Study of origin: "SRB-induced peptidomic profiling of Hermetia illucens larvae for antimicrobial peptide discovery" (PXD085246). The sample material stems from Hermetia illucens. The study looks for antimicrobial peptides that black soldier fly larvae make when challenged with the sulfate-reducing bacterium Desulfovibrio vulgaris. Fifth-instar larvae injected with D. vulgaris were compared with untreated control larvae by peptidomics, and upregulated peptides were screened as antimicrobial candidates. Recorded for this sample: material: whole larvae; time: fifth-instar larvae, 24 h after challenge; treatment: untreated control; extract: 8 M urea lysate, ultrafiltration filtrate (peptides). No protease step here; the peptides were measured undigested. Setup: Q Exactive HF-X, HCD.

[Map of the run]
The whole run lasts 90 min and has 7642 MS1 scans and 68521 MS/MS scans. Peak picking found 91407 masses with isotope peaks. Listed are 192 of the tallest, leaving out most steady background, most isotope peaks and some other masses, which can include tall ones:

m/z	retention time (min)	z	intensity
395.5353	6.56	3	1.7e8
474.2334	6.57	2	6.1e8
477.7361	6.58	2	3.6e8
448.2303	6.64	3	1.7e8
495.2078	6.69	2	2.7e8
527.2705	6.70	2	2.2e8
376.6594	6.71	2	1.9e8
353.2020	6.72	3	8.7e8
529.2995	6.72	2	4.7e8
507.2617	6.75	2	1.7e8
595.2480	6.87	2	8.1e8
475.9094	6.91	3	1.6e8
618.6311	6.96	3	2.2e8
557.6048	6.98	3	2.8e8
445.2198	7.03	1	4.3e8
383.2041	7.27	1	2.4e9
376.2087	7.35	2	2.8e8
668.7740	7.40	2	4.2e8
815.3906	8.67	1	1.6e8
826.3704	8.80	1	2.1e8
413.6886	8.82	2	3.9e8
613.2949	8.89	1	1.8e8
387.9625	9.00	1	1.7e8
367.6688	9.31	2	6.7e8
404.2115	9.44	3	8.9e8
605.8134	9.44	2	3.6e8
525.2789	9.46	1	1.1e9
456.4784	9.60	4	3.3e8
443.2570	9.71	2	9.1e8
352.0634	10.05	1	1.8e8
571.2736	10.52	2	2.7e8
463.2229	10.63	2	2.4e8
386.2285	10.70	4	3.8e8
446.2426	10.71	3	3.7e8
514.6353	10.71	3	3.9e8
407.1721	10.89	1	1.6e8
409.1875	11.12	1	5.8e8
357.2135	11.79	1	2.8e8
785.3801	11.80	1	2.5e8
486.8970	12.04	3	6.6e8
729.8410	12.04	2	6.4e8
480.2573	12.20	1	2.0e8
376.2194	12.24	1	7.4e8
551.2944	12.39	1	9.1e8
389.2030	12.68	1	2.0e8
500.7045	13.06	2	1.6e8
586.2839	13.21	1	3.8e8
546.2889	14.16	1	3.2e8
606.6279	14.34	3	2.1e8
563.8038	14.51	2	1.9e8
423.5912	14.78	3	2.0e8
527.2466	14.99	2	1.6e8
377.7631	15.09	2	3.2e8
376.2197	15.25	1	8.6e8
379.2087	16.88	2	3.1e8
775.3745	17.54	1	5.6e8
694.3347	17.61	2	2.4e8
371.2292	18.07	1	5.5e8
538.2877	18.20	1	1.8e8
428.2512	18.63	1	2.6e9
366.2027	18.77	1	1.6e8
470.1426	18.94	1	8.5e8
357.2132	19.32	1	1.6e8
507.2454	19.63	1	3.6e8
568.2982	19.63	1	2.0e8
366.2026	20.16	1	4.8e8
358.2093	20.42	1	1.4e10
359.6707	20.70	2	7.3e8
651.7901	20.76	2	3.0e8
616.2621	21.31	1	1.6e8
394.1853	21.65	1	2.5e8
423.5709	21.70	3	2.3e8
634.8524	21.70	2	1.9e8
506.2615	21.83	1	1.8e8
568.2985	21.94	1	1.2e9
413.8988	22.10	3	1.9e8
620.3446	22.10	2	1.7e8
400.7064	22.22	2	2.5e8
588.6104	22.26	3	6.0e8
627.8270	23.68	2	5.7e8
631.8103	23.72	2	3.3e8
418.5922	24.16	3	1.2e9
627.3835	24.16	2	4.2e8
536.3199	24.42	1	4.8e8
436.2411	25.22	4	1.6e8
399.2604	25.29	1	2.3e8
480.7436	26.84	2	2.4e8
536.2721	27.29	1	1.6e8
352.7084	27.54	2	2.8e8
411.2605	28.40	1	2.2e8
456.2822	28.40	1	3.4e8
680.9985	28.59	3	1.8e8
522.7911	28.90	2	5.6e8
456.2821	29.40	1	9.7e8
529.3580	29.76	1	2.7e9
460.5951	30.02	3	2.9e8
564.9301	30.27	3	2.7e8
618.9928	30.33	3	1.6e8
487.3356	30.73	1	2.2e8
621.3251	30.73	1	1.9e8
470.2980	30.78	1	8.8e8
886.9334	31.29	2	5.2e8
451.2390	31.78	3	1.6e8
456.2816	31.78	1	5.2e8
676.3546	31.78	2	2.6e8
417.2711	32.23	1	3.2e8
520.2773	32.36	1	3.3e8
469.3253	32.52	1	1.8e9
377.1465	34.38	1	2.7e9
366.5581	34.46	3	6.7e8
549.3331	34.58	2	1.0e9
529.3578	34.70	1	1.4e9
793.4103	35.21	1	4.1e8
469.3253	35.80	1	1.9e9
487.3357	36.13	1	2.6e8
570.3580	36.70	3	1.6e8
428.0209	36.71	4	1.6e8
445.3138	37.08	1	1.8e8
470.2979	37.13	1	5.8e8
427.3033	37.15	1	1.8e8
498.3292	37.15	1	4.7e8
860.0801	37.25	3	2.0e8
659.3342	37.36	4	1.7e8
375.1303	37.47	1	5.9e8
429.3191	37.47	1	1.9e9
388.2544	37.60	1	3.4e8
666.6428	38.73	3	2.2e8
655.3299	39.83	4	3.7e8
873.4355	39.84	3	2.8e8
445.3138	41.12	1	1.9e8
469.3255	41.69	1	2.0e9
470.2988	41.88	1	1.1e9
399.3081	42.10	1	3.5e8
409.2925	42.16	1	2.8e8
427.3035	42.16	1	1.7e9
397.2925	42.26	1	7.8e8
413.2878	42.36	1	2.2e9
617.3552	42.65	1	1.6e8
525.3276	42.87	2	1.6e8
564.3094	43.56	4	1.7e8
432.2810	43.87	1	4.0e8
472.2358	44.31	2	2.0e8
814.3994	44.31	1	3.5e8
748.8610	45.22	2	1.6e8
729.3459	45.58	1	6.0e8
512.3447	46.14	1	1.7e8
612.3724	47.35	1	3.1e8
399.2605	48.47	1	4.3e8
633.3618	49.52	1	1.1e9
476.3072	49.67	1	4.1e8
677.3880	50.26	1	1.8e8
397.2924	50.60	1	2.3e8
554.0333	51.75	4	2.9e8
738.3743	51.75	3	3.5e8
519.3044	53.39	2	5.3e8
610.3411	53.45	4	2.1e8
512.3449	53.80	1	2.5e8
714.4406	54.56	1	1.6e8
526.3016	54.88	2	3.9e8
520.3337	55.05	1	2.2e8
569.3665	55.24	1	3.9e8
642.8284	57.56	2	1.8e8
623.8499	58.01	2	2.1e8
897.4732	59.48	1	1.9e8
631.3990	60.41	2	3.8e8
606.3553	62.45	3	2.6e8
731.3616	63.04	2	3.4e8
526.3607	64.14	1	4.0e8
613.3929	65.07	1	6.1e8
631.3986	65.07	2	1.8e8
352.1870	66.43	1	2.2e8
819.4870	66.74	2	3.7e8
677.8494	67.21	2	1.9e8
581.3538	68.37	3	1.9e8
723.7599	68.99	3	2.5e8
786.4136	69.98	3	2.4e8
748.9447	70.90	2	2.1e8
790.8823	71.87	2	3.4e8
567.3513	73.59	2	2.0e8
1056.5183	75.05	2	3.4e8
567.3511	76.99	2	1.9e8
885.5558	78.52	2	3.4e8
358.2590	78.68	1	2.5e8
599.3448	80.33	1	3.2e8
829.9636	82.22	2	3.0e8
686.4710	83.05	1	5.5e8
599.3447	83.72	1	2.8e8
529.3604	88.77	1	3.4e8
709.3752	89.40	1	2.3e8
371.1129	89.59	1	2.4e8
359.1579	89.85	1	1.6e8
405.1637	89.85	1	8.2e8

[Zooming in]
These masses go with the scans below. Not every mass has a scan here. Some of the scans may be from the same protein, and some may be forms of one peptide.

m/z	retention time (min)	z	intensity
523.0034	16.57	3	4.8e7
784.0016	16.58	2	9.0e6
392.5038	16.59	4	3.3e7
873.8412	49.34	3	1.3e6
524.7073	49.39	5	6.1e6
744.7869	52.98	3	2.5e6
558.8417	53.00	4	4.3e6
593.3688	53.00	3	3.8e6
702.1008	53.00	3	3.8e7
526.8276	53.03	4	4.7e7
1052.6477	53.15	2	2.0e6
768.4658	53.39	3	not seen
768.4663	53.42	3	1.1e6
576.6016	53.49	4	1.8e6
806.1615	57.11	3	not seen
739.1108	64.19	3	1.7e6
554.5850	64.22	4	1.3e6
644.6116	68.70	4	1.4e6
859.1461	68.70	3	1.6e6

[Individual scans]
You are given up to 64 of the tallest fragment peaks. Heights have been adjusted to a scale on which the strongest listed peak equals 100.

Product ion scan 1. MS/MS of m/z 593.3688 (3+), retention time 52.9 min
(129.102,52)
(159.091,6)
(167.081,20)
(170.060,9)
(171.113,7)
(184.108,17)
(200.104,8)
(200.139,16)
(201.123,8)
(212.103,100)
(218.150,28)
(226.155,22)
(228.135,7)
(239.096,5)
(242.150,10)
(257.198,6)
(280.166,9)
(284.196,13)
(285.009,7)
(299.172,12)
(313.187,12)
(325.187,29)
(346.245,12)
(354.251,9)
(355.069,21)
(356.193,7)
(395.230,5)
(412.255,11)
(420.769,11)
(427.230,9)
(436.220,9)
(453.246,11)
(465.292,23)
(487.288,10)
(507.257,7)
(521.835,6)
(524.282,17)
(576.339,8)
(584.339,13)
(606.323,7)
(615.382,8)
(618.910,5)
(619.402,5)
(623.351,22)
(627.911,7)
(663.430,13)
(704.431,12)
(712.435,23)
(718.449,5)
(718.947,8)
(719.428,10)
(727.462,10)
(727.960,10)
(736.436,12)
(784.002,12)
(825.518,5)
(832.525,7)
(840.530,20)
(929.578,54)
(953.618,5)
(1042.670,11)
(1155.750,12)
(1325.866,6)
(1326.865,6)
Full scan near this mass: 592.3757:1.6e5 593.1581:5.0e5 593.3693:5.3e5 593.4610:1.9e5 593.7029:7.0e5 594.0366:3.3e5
Peaks accounted for: 171.113 int AV | 184.108 a2 | 200.104 int QA | 200.139 y2-H2O | 201.123 y2-NH3 | 212.103 b2 | 218.150 y2 | 226.155 int PK | 228.135 int NI | 242.150 int IQ | 257.198 int KK | 284.196 int AVL | 299.172 int QAV | 313.187 int IQA | 325.187 b3 | 346.245 y3 | 354.251 int PKK | 356.193 int NIQ | 412.255 int IQAV | 427.230 int NIQA | 436.220 b4-NH3 | 453.246 b4 | 465.292 y8++ | 487.288 int KKTE | 507.257 b5-NH3 | 521.835 y9++ | 524.282 b5 | 576.339 y5 | 584.339 int PKKTE | 606.323 b6-NH3 | 618.910 y11-H2O++ | 619.402 y11-NH3++ | 623.351 b6 | 627.911 y11++ | 663.430 y12++ | 704.431 y6 | 712.435 int PKKTEK | 718.449 y13-H2O++ | 718.947 y13-NH3++ | 727.462 y13++ | 727.960 y13++ iso1 | 736.436 b7 | 784.002 y14++ | 832.525 y7 | 929.578 y8 | 1042.670 y9 | 1155.750 y10
Top candidate: PNIQAVLLPKKTEKKA (prob. 99%)
From: Histone H2A (HERILL_LOCUS13996, A0A7R8YZI2)

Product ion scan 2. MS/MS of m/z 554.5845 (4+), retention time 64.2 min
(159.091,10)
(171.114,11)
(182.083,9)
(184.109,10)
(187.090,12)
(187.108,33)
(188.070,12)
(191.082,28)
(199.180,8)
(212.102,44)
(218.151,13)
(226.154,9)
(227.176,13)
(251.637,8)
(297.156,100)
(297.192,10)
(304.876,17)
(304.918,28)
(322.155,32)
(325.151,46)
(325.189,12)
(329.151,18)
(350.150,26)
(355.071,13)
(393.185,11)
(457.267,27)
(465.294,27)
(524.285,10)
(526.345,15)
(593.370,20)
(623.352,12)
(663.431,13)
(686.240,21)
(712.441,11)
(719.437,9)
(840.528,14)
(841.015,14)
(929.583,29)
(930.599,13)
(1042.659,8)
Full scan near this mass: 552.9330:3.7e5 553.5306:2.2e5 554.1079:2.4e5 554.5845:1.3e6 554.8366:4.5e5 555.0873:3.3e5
Relative to scan 1, this peptide measures about 437.22 Da heavier. The peaks in common include that scan's y2, y8, y8++, y9 and y12++.
Peaks accounted for: 218.151 y2 | 297.156 a4 | 325.151 b4 | 325.189 int LPN | 465.294 y8++ | 524.285 int PNIQA | 593.370 y16+++ | 623.352 int PNIQAV | 663.431 y12++ | 712.441 int PKKTEK | 841.015 y15++ | 929.583 y8 | 1042.659 y9
Top candidate: (pyro)-QGGVLPNIQAVLLPKKTEKKA (prob. 90%)
From: Histone H2A (HERILL_LOCUS13996, A0A7R8YZI2)

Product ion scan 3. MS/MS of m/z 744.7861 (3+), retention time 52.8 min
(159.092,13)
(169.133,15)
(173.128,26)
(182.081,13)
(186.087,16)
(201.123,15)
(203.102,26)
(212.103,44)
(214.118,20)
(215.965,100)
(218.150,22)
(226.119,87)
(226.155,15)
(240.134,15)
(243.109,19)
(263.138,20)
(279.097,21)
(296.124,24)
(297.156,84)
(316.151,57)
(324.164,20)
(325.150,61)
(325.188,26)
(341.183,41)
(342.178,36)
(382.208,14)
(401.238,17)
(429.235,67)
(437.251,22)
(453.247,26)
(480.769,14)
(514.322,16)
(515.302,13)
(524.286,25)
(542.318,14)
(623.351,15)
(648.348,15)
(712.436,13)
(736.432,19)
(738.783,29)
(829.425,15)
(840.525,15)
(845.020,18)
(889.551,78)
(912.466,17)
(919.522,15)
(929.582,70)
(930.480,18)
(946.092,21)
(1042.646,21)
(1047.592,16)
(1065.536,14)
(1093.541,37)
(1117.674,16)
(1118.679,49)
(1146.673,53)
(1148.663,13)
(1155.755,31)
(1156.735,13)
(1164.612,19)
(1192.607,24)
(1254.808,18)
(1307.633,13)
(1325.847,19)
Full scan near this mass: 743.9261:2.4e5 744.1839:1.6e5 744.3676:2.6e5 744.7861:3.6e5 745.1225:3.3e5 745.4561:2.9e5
Compared with scan 2, this peptide measures about 17.03 Da heavier. The peaks in common include that scan's y2, y8 and y9. Moved by the same mass: that scan's b4 to 342.178.
Peaks accounted for: 186.087 b2 | 201.123 y2-NH3 | 214.118 int GGV | 218.150 y2 | 243.109 b3 | 324.164 b4-H2O | 325.150 b4-NH3 | 325.188 int LPN | 342.178 b4 | 437.251 b5-H2O | 453.247 int PNIQ | 524.286 int PNIQA | 623.351 int PNIQAV | 648.348 b7-H2O | 712.436 int PKKTEK | 738.783 p-H2O+++ | 889.551 y16++ | 929.582 y8 | 946.092 y17++ | 1042.646 y9 | 1155.755 y10 | 1254.808 y11 | 1325.847 y12
Top candidate: QGGVLPNIQAVLLPKKTEKKA (prob. 99%)
From: Histone H2A (HERILL_LOCUS13996, A0A7R8YZI2)

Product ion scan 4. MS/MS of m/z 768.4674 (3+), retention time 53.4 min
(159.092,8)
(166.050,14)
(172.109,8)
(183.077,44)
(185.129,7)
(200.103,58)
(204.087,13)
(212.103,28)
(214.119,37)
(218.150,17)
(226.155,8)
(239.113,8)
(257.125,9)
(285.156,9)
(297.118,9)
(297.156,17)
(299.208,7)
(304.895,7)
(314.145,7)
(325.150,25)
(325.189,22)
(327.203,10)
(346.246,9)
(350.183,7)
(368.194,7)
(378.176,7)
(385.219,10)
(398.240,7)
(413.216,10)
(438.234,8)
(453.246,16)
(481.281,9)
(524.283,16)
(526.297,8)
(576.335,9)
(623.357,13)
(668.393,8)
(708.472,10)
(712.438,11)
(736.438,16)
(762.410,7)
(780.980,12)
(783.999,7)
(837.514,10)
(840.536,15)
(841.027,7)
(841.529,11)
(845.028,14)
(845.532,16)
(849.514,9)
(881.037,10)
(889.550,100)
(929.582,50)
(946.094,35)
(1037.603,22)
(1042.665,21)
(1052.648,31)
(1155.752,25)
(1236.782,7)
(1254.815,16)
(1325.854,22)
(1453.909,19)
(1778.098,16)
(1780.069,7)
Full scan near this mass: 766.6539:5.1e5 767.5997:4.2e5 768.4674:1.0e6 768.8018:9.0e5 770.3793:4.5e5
Against scan 3, the neutral mass is about 71.04 Da heavier. Recurring here: that scan's y2, y8, y9, y10, y11, y12, y16++ and y17++. Shifted by that mass: scan 3's b2 to 257.125 (b3 here), b3 to 314.145 (b4 here), b4 to 413.216 (b5 here).
Peaks accounted for: 172.109 a2 | 183.077 b2-NH3 | 200.103 b2 | 212.103 int PN | 214.119 int GGV | 218.150 y2 | 226.155 int PK | 239.113 b3-H2O | 257.125 b3 | 297.118 b4-NH3 | 314.145 b4 | 325.189 int LPN | 327.203 int GGVL | 346.246 y3 | 385.219 a5 | 413.216 b5 | 453.246 int PNIQ | 524.283 int PNIQA | 526.297 b6 | 576.335 y5 | 623.357 b7 | 712.438 int PKKTEK | 783.999 y14++ | 841.027 y15++ | 841.529 y15++ iso1 | 881.037 y16-NH3++ | 889.550 y16++ | 929.582 y8 | 946.094 y17++ | 1042.665 y9 | 1052.648 y20++ | 1155.752 y10 | 1254.815 y11 | 1325.854 y12 | 1453.909 y13 | 1778.098 y16
Top candidate: AQGGVLPNIQAVLLPKKTEKKA (prob. 99%)
From: Histone H2A (HERILL_LOCUS13996, A0A7R8YZI2)

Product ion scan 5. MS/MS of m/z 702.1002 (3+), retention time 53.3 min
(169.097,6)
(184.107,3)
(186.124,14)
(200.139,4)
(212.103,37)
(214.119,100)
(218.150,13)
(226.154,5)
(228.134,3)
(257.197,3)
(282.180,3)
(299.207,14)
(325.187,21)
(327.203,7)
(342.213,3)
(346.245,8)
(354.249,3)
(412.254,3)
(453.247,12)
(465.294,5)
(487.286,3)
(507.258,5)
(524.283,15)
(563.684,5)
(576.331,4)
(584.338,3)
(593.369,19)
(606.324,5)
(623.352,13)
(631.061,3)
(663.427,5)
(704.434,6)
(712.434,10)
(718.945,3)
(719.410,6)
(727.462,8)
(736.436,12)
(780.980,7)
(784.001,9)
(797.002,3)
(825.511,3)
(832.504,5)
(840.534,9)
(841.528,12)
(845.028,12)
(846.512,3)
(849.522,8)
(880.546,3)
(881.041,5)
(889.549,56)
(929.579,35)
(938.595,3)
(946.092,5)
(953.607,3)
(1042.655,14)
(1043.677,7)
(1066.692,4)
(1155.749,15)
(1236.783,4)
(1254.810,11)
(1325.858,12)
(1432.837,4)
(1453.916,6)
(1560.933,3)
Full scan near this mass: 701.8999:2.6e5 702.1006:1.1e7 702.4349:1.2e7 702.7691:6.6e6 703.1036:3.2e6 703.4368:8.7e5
Relative to scan 3, this peptide measures about 128.06 Da lighter. The peaks in common include that scan's y2, y8, y9, y10, y11, y12, y16++ and y17++. Shifted by that mass: scan 3's b4 to 214.119 (b3 here).
Peaks accounted for: 184.107 int PN-CO | 186.124 a3 | 200.139 y2-H2O | 212.103 int PN | 214.119 b3 | 218.150 y2 | 226.154 int PK | 228.134 int NI | 257.197 int KK | 299.207 a4 | 325.187 int LPN | 327.203 b4 | 346.245 y3 | 354.249 int PKK | 412.254 int IQAV | 453.247 int PNIQ | 465.294 y8++ | 487.286 int KKTE | 524.283 int PNIQA | 576.331 y5 | 584.338 int PKKTE | 623.352 int PNIQAV | 631.061 y17+++ | 663.427 y12++ | 704.434 y6 | 712.434 int PKKTEK | 718.945 y13-NH3++ | 727.462 y13++ | 784.001 y14++ | 832.504 y15-NH3++ | 880.546 y16-H2O++ | 881.041 y16-NH3++ | 889.549 y16++ | 929.579 y8 | 946.092 y17++ | 1042.655 y9 | 1155.749 y10 | 1254.810 y11 | 1325.858 y12 | 1453.916 y13
Top candidate: GGVLPNIQAVLLPKKTEKKA (prob. 99%)
From: Histone H2A (HERILL_LOCUS13996, A0A7R8YZI2)

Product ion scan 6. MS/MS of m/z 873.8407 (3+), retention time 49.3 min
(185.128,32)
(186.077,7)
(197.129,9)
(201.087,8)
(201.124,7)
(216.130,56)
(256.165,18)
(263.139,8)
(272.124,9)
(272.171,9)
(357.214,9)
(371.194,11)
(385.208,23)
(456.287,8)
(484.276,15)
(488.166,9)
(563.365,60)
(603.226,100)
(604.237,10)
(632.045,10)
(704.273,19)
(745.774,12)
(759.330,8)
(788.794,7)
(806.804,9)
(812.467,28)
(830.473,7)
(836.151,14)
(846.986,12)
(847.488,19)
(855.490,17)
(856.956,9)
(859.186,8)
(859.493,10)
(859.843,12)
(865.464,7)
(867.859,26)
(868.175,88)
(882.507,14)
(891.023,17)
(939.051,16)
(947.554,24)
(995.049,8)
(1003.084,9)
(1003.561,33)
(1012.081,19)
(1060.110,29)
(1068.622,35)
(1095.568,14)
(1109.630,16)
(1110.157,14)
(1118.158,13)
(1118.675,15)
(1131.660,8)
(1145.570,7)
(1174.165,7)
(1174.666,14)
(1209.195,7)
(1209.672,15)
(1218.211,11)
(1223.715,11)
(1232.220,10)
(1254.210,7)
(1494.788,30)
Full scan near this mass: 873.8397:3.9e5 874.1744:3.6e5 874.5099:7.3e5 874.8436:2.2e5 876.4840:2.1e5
Peaks accounted for: 185.128 b2 | 201.087 int AE | 256.165 b3 | 272.124 int AAE | 272.171 y2 | 357.214 a4 | 371.194 int AAEV | 385.208 b4 | 484.276 b5 | 563.365 y9++ | 812.467 y22+++ | 846.986 y15-NH3++ | 847.488 y15-NH3++ iso1 | 855.490 y15++ | 882.507 y16-NH3++ | 891.023 y16++ | 939.051 y17-NH3++ | 947.554 y17++ | 1003.084 y18-H2O++ | 1003.561 y18-NH3++ | 1012.081 y18++ | 1060.110 y19-NH3++ | 1068.622 y19++ | 1109.630 b21-NH3++ | 1118.158 y20++ | 1174.165 y21-NH3++ | 1174.666 b22++ | 1209.195 y22-H2O++ | 1209.672 y22-NH3++ | 1223.715 y10-NH3 | 1494.788 b15
Top candidate: LAAEVLELAGNAARDNKKTRIIPR (prob. 90%)
From: Histone H2A (HERILL_LOCUS13996, A0A7R8YZI2)

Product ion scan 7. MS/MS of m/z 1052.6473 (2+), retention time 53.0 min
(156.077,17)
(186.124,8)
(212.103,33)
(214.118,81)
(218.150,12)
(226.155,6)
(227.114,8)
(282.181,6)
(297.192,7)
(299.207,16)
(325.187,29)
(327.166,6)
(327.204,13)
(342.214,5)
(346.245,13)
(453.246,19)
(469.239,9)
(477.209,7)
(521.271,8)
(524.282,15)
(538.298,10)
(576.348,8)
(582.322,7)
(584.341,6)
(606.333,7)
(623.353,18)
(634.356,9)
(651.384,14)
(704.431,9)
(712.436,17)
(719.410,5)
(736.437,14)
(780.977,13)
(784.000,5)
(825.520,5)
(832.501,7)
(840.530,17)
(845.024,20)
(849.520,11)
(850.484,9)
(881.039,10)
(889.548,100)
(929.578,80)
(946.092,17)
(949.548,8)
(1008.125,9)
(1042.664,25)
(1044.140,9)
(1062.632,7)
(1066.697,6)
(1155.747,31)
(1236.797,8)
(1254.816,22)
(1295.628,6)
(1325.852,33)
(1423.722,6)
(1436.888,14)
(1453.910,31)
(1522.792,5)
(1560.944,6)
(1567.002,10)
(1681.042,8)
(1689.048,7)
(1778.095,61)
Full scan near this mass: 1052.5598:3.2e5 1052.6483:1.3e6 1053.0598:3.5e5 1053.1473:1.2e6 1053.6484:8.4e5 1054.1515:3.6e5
Same neutral mass as scan 5, at another charge and at about the same time. Shared peaks include scan 5's y9, y10, y11, y12, y13, y14++, y16++ and y17++.
Peaks accounted for: 186.124 a3 | 212.103 int PN | 214.118 b3 | 218.150 y2 | 226.155 int PK | 299.207 a4 | 325.187 int LPN | 327.204 b4 | 346.245 y3 | 453.246 int PNIQ | 521.271 b6-NH3 | 524.282 int PNIQA | 538.298 b6 | 584.341 int PKKTE | 623.353 int PNIQAV | 634.356 b7-NH3 | 651.384 b7 | 704.431 y6 | 712.436 int PKKTEK | 784.000 y14++ | 850.484 b9 | 881.039 y16-NH3++ | 889.548 y16++ | 929.578 y8 | 946.092 y17++ | 949.548 b10 | 1008.125 b19++ | 1042.664 y9 | 1044.140 p-NH3++ | 1062.632 b11 | 1155.747 y10 | 1236.797 y11-H2O | 1254.816 y11 | 1325.852 y12 | 1436.888 y13-NH3 | 1453.910 y13 | 1567.002 y14 | 1681.042 y15 | 1778.095 y16
Top candidate: GGVLPNIQAVLLPKKTEKKA (prob. 99%)
From: Histone H2A (HERILL_LOCUS13996, A0A7R8YZI2)
Likely also present: AAPSAAIVKTSYASPIVSYAH [z=2] - 156.077 y1 | 227.114 y2 | 327.166 b4 | 469.239 b6 | 477.209 y4 | 582.322 b7 | 1295.628 y12 | 1423.722 y13 | 1522.792 y14

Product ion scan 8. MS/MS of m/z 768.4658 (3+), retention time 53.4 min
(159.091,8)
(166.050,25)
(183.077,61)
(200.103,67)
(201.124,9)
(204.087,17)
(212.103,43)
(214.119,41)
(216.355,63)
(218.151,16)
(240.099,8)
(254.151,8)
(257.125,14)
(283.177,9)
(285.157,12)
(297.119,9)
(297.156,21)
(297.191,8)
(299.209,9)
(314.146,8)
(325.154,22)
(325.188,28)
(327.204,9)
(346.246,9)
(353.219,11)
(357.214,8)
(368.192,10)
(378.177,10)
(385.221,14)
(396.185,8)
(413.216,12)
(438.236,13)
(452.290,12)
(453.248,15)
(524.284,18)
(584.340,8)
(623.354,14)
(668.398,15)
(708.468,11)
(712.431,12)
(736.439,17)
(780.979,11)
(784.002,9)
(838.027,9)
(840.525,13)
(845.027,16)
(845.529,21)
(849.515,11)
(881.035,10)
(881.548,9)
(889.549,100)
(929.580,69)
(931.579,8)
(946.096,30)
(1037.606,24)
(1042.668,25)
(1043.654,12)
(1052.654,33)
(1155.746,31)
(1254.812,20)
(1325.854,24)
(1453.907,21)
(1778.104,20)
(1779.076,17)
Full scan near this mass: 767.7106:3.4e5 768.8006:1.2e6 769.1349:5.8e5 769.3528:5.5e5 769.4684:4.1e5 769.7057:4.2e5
Same precursor as scan 4 and at about the same time. Shared peaks include that scan's y11, y12, y13, y14++, y16, y16++, y17++ and y20++.
Peaks accounted for: 183.077 b2-NH3 | 200.103 b2 | 201.124 y2-NH3 | 212.103 int PN | 214.119 int GGV | 218.151 y2 | 240.099 b3-NH3 | 257.125 b3 | 297.119 b4-NH3 | 314.146 b4 | 325.188 int LPN | 327.204 int GGVL | 346.246 y3 | 385.221 a5 | 396.185 b5-NH3 | 413.216 b5 | 453.248 int PNIQ | 524.284 int PNIQA | 584.340 int PKKTE | 623.354 b7 | 784.002 y14++ | 881.035 y16-NH3++ | 889.549 y16++ | 929.580 y8 | 946.096 y17++ | 1042.668 y9 | 1043.654 y20-H2O++ | 1052.654 y20++ | 1155.746 y10 | 1254.812 y11 | 1325.854 y12 | 1453.907 y13 | 1778.104 y16
Top candidate: AQGGVLPNIQAVLLPKKTEKKA (prob. 99%)
From: Histone H2A (HERILL_LOCUS13996, A0A7R8YZI2)

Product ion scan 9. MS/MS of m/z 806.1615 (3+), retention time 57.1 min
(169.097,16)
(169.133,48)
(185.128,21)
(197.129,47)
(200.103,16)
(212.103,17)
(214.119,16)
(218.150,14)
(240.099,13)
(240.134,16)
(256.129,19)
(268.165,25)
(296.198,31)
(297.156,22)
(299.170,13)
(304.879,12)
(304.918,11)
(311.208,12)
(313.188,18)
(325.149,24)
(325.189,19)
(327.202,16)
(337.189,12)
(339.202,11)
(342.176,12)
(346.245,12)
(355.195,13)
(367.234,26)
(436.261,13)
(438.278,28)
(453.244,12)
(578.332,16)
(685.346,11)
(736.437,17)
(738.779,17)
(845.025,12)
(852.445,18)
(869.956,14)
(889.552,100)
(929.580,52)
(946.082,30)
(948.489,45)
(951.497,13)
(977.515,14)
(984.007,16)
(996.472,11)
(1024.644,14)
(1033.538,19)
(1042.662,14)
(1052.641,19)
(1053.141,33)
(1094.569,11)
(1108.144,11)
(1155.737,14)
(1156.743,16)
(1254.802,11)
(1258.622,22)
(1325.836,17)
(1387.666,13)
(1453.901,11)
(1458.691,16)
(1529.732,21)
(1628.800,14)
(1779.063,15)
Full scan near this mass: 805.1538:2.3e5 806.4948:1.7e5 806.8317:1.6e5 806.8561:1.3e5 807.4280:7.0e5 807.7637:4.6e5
Against scan 4, the neutral mass is about 113.08 Da heavier. The peaks in common include that scan's y9, y10, y11, y12, y13, y16++, y17++ and y20++. Shifted by that mass: that scan's b2 to 313.188 (b3 here), b7 to 736.437 (b8 here).
Peaks accounted for: 185.128 b2 | 214.119 int GGV | 218.150 y2 | 299.170 int QAV | 313.188 b3 | 325.189 int LPN | 327.202 int GGVL | 342.176 int QGGV | 346.245 y3 | 367.234 int GVLP | 453.244 int PNIQ | 736.437 b8 | 889.552 y16++ | 929.580 y8 | 946.082 y17++ | 1024.644 y9-H2O | 1042.662 y9 | 1052.641 y20++ | 1053.141 y20++ iso1 | 1108.144 y21-NH3++ | 1155.737 y10 | 1156.743 y10 iso1 | 1254.802 y11 | 1325.836 y12 | 1453.901 y13
Top candidate: IAQGGVLPNIQAVLLPKKTEKKA (prob. 99%)
From: Histone H2A (HERILL_LOCUS13996, A0A7R8YZI2)

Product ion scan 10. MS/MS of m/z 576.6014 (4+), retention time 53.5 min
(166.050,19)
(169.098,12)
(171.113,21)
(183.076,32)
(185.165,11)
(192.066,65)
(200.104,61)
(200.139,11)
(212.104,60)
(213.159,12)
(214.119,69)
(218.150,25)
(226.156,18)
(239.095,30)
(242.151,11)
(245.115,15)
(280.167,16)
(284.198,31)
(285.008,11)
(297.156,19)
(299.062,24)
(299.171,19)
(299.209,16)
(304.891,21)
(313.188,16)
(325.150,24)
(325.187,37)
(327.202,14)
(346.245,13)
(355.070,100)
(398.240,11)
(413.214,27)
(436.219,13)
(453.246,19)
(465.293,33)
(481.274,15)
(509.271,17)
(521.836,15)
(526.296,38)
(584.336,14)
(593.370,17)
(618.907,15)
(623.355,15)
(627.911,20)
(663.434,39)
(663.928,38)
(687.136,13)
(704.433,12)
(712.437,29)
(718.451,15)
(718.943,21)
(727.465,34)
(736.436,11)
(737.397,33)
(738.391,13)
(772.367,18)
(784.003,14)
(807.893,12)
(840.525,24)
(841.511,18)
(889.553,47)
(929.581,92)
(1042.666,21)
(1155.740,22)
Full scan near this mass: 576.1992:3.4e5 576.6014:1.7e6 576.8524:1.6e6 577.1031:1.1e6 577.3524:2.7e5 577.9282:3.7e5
The same neutral mass as scan 8, at another charge and at about the same time. Recurring here: scan 8's b7, y2, y3, y8, y9, y10, y14++ and y16++.
Peaks accounted for: 171.113 int AV | 183.076 b2-NH3 | 185.165 int VL-CO | 200.104 b2 | 200.139 y2-H2O | 212.104 int PN | 213.159 int VL | 214.119 int GGV | 218.150 y2 | 226.156 int PK | 242.151 int IQ | 284.198 int AVL | 299.171 int QAV | 313.188 int IQA | 325.187 int LPN | 327.202 int GGVL | 346.245 y3 | 413.214 b5 | 453.246 int PNIQ | 465.293 y8++ | 509.271 b6-NH3 | 521.836 y9++ | 526.296 b6 | 593.370 y16+++ | 618.907 y11-H2O++ | 623.355 b7 | 627.911 y11++ | 663.434 y12++ | 704.433 y6 | 712.437 int PKKTEK | 718.451 y13-H2O++ | 718.943 y13-NH3++ | 727.465 y13++ | 737.397 b8 | 784.003 y14++ | 889.553 y16++ | 929.581 y8 | 1042.666 y9 | 1155.740 y10
Top candidate: AQGGVLPNIQAVLLPKKTEKKA (prob. 99%)
From: Histone H2A (HERILL_LOCUS13996, A0A7R8YZI2)

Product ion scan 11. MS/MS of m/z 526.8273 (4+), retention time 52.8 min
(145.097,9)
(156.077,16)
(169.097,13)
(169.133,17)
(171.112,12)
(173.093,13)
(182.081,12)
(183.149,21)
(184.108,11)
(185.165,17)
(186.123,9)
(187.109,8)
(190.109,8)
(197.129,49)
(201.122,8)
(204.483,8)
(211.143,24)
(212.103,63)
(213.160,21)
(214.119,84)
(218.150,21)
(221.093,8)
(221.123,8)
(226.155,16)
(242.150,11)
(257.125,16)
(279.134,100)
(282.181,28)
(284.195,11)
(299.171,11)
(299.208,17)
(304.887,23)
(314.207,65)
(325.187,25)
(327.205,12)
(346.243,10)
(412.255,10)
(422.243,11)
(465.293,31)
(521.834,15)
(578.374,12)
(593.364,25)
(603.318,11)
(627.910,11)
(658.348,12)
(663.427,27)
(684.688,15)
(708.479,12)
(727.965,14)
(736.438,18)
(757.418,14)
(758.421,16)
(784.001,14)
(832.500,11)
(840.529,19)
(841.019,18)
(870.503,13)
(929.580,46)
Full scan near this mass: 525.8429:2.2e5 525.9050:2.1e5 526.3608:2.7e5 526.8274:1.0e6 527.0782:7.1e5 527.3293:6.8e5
Same neutral mass as scan 7, at another charge and at about the same time. Shared peaks include scan 7's b3, b4, y2, y3, y8 and y14++.
Peaks accounted for: 186.123 a3 | 201.122 y2-NH3 | 214.119 b3 | 218.150 y2 | 284.195 int AVL | 299.171 int QAV | 299.208 a4 | 325.187 int LPN | 327.205 b4 | 346.243 y3 | 412.255 int IQAV | 465.293 y8++ | 521.834 y9++ | 578.374 y10++ | 593.364 y16+++ | 627.910 y11++ | 663.427 y12++ | 784.001 y14++ | 832.500 y15-NH3++ | 841.019 y15++ | 929.580 y8
Top candidate: GGVLPNIQAVLLPKKTEKKA (prob. 99%)
From: Histone H2A (HERILL_LOCUS13996, A0A7R8YZI2)

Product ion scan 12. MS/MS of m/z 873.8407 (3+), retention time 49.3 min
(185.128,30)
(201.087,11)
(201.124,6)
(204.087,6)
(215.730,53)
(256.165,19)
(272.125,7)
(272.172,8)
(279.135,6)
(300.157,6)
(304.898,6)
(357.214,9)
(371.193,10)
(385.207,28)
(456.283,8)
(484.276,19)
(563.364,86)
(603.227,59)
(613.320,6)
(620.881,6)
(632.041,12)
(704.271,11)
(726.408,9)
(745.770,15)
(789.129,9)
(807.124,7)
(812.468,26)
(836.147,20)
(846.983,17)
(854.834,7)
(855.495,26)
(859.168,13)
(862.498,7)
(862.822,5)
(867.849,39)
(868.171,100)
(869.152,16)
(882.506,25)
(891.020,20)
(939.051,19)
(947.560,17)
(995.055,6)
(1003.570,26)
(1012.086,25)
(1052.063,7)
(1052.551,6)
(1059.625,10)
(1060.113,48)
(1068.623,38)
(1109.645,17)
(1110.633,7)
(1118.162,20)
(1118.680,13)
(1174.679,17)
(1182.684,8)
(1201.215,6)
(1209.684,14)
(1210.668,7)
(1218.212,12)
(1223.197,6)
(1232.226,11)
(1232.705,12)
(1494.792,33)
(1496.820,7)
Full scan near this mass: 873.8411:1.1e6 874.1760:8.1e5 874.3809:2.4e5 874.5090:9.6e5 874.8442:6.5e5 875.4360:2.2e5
Same precursor as scan 6 and at about the same time. Recurring here: that scan's y9++, y15++, y16++, y17++, y18++, y19++, y20++ and y22+++.
Peaks accounted for: 185.128 b2 | 201.087 int AE | 256.165 b3 | 272.125 int AAE | 272.172 y2 | 300.157 int AEV | 357.214 a4 | 371.193 int AAEV | 385.207 b4 | 456.283 a5 | 484.276 b5 | 563.364 y9++ | 620.881 y10++ | 726.408 b7 | 812.468 y22+++ | 836.147 y23+++ | 846.983 y15-NH3++ | 855.495 y15++ | 867.849 p-H2O+++ | 868.171 p-NH3+++ | 882.506 y16-NH3++ | 891.020 y16++ | 939.051 y17-NH3++ | 947.560 y17++ | 1003.570 y18-NH3++ | 1012.086 y18++ | 1059.625 y19-H2O++ | 1060.113 y19-NH3++ | 1068.623 y19++ | 1109.645 y20-NH3++ | 1118.162 y20++ | 1174.679 b22++ | 1182.684 y21++ | 1209.684 y22-NH3++ | 1218.212 y22++ | 1223.197 b23++ | 1494.792 b15
Top candidate: LAAEVLELAGNAARDNKKTRIIPR (prob. 99%)
From: Histone H2A (HERILL_LOCUS13996, A0A7R8YZI2)

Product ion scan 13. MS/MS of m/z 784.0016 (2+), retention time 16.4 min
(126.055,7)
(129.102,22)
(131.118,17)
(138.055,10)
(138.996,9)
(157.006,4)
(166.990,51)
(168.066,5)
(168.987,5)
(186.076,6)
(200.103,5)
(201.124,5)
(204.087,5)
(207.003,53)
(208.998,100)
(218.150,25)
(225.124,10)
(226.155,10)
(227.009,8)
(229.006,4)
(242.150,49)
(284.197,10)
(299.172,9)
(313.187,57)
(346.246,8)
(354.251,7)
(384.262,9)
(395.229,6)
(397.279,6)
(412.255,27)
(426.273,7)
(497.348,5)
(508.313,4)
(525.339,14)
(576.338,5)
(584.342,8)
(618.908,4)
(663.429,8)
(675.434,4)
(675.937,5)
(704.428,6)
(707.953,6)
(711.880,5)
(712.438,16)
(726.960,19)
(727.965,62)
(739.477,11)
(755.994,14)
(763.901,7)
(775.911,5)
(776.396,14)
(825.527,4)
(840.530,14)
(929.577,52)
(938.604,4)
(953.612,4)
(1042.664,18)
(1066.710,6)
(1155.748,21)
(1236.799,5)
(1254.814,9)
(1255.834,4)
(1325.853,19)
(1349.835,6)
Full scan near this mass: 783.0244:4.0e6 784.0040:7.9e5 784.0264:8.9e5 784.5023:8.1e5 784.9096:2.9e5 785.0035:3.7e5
Relative to scan 1, this peptide measures about 211.10 Da lighter. Recurring here: that scan's y2, y3, y5, y6, y8, y9, y10 and y12++. Shifted by that mass: that scan's b4 to 242.150 (b2 here), b5 to 313.187 (b3 here), b6 to 412.255 (b4 here), b7 to 525.339 (b5 here).
Peaks accounted for: 201.124 y2-NH3 | 218.150 y2 | 225.124 b2-NH3 | 242.150 b2 | 284.197 int AVL | 299.172 int QAV | 313.187 b3 | 346.246 y3 | 354.251 int PKK | 384.262 a4 | 395.229 b4-NH3 | 397.279 int AVLL | 412.255 b4 | 497.348 a5 | 508.313 b5-NH3 | 525.339 b5 | 576.338 y5 | 584.342 int PKKTE | 618.908 y11-H2O++ | 663.429 y12++ | 675.434 b12++ | 675.937 b12++ iso1 | 704.428 y6 | 712.438 int PKKTEK | 739.477 b13++ | 929.577 y8 | 1042.664 y9 | 1155.748 y10 | 1236.799 y11-H2O | 1254.814 y11 | 1325.853 y12
Top candidate: IQAVLLPKKTEKKA (prob. 99%)
From: Histone H2A (HERILL_LOCUS13996, A0A7R8YZI2)

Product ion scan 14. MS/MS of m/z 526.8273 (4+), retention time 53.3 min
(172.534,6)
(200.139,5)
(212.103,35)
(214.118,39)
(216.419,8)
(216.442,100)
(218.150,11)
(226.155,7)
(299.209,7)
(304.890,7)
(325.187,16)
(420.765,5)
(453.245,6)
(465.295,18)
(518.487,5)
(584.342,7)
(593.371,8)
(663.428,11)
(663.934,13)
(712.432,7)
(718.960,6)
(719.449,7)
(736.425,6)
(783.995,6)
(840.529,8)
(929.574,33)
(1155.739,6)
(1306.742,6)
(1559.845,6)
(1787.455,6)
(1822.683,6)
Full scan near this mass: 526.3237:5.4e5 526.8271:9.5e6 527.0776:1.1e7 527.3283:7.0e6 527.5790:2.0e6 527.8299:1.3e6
Same precursor as scan 11. The peaks in common include scan 11's b3, y2, y8, y8++, y12++, y14++ and y16+++.
Peaks accounted for: 200.139 y2-H2O | 214.118 b3 | 218.150 y2 | 325.187 int LPN | 453.245 int PNIQ | 465.295 y8++ | 584.342 int PKKTE | 593.371 y16+++ | 663.428 y12++ | 663.934 y12++ iso1 | 712.432 int PKKTEK | 783.995 y14++ | 929.574 y8 | 1155.739 y10
Top candidate: GGVLPNIQAVLLPKKTEKKA (prob. 90%)
From: Histone H2A (HERILL_LOCUS13996, A0A7R8YZI2)

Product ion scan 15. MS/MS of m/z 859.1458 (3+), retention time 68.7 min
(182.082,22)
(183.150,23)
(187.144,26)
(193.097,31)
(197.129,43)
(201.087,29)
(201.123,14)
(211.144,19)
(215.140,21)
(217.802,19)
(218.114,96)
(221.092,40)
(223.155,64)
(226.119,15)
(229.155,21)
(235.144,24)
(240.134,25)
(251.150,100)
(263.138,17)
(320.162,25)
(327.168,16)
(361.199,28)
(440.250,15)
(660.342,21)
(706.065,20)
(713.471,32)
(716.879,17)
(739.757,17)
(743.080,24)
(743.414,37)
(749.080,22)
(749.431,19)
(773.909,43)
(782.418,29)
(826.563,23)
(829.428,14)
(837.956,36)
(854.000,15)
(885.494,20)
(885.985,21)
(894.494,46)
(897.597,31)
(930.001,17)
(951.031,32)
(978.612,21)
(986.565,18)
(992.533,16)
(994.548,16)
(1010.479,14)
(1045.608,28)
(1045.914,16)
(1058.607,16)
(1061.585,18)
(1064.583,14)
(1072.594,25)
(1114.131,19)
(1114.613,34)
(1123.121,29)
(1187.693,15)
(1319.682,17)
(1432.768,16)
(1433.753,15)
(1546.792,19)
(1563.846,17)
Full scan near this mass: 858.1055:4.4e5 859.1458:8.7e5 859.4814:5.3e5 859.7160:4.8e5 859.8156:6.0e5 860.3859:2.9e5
Peaks accounted for: 187.144 int TI-CO | 197.129 int TI-H2O | 201.087 y2-NH3 | 201.123 int LS | 215.140 int TI | 218.114 y2 | 223.155 a2 | 251.150 b2 | 361.199 b3-H2O | 660.342 b11++ | 716.879 b12++ | 773.909 b13++ | 829.428 b14-NH3++ | 837.956 b14++ | 885.494 b15-H2O++ | 885.985 b15-NH3++ | 894.494 b15++ | 951.031 b16++ | 994.548 b17++ | 1061.585 b9 | 1072.594 b19++ | 1114.131 b20-H2O++ | 1114.613 b20-NH3++ | 1123.121 b20++ | 1319.682 b11 | 1432.768 b12 | 1546.792 b13
Top candidate: HLQLAIRNDEELNKLLSGVTIAQ (prob. 99%)
From: Histone H2A (HERILL_LOCUS13996, A0A7R8YZI2)

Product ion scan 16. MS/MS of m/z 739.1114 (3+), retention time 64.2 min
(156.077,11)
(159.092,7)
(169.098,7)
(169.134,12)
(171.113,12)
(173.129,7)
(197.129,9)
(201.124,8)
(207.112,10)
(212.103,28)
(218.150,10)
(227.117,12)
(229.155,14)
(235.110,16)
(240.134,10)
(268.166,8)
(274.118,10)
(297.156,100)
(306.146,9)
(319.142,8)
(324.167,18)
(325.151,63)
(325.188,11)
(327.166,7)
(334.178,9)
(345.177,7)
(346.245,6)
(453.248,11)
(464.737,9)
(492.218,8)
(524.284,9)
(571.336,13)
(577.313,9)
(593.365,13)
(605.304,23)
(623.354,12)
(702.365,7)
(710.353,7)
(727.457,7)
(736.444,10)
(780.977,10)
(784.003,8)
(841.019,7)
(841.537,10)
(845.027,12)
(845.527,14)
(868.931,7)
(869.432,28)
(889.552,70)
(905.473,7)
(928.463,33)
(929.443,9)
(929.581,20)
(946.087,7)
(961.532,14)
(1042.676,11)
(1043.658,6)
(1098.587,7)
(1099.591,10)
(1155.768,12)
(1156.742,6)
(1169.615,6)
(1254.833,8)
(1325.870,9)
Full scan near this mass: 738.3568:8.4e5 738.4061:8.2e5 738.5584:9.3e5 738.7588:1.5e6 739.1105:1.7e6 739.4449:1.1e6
The same neutral mass as scan 2, at another charge and at about the same time. Recurring here: scan 2's b4, y2, y8, y9 and y15++.
Peaks accounted for: 201.124 y2-NH3 | 218.150 y2 | 297.156 a4 | 325.151 b4 | 325.188 int LPN | 346.245 y3 | 453.248 int PNIQ | 524.284 int PNIQA | 623.354 int PNIQAV | 727.457 y13++ | 784.003 y14++ | 841.019 y15++ | 889.552 y16++ | 929.581 y8 | 946.087 y17++ | 1042.676 y9 | 1043.658 y20-H2O++ | 1155.768 y10 | 1254.833 y11 | 1325.870 y12
Top candidate: (pyro)-QGGVLPNIQAVLLPKKTEKKA (prob. 99%)
From: Histone H2A (HERILL_LOCUS13996, A0A7R8YZI2)
Likely also present: AVYAAPSYGYAHGYGIPIWR [z=3] - 171.113 b2 | 334.178 b3 | 571.336 y4 | 961.532 y8 | 1098.587 y9

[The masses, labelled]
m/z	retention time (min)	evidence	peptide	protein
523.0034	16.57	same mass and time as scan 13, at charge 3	IQAVLLPKKTEKKA	Histone H2A (A0A7R8YZI2)
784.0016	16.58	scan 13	IQAVLLPKKTEKKA	Histone H2A (A0A7R8YZI2)
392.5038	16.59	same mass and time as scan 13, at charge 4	IQAVLLPKKTEKKA	Histone H2A (A0A7R8YZI2)
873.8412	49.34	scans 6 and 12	LAAEVLELAGNAARDNKKTRIIPR	Histone H2A (A0A7R8YZI2)
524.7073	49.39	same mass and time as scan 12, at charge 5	LAAEVLELAGNAARDNKKTRIIPR	Histone H2A (A0A7R8YZI2)
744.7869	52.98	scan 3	QGGVLPNIQAVLLPKKTEKKA	Histone H2A (A0A7R8YZI2)
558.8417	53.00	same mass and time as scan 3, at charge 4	QGGVLPNIQAVLLPKKTEKKA	Histone H2A (A0A7R8YZI2)
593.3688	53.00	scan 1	PNIQAVLLPKKTEKKA	Histone H2A (A0A7R8YZI2)
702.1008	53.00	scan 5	GGVLPNIQAVLLPKKTEKKA	Histone H2A (A0A7R8YZI2)
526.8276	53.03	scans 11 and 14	GGVLPNIQAVLLPKKTEKKA	Histone H2A (A0A7R8YZI2)
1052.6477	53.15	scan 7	GGVLPNIQAVLLPKKTEKKA	Histone H2A (A0A7R8YZI2)
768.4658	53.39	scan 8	AQGGVLPNIQAVLLPKKTEKKA	Histone H2A (A0A7R8YZI2)
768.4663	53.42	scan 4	AQGGVLPNIQAVLLPKKTEKKA	Histone H2A (A0A7R8YZI2)
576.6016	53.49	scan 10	AQGGVLPNIQAVLLPKKTEKKA	Histone H2A (A0A7R8YZI2)
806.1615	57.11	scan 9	IAQGGVLPNIQAVLLPKKTEKKA	Histone H2A (A0A7R8YZI2)
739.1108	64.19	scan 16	(pyro)-QGGVLPNIQAVLLPKKTEKKA	Histone H2A (A0A7R8YZI2)
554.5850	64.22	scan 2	(pyro)-QGGVLPNIQAVLLPKKTEKKA	Histone H2A (A0A7R8YZI2)
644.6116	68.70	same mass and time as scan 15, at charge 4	HLQLAIRNDEELNKLLSGVTIAQ	Histone H2A (A0A7R8YZI2)
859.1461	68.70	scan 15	HLQLAIRNDEELNKLLSGVTIAQ	Histone H2A (A0A7R8YZI2)

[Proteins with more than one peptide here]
- Scans 1, 2, 3, 4, 5, 6, 7, 8, 9, 10, 11, 12, 13, 14, 15 and 16: 8 peptides of Histone H2A (HERILL_LOCUS13996, A0A7R8YZI2). These scans cover residues 58-124 of its 124 residues.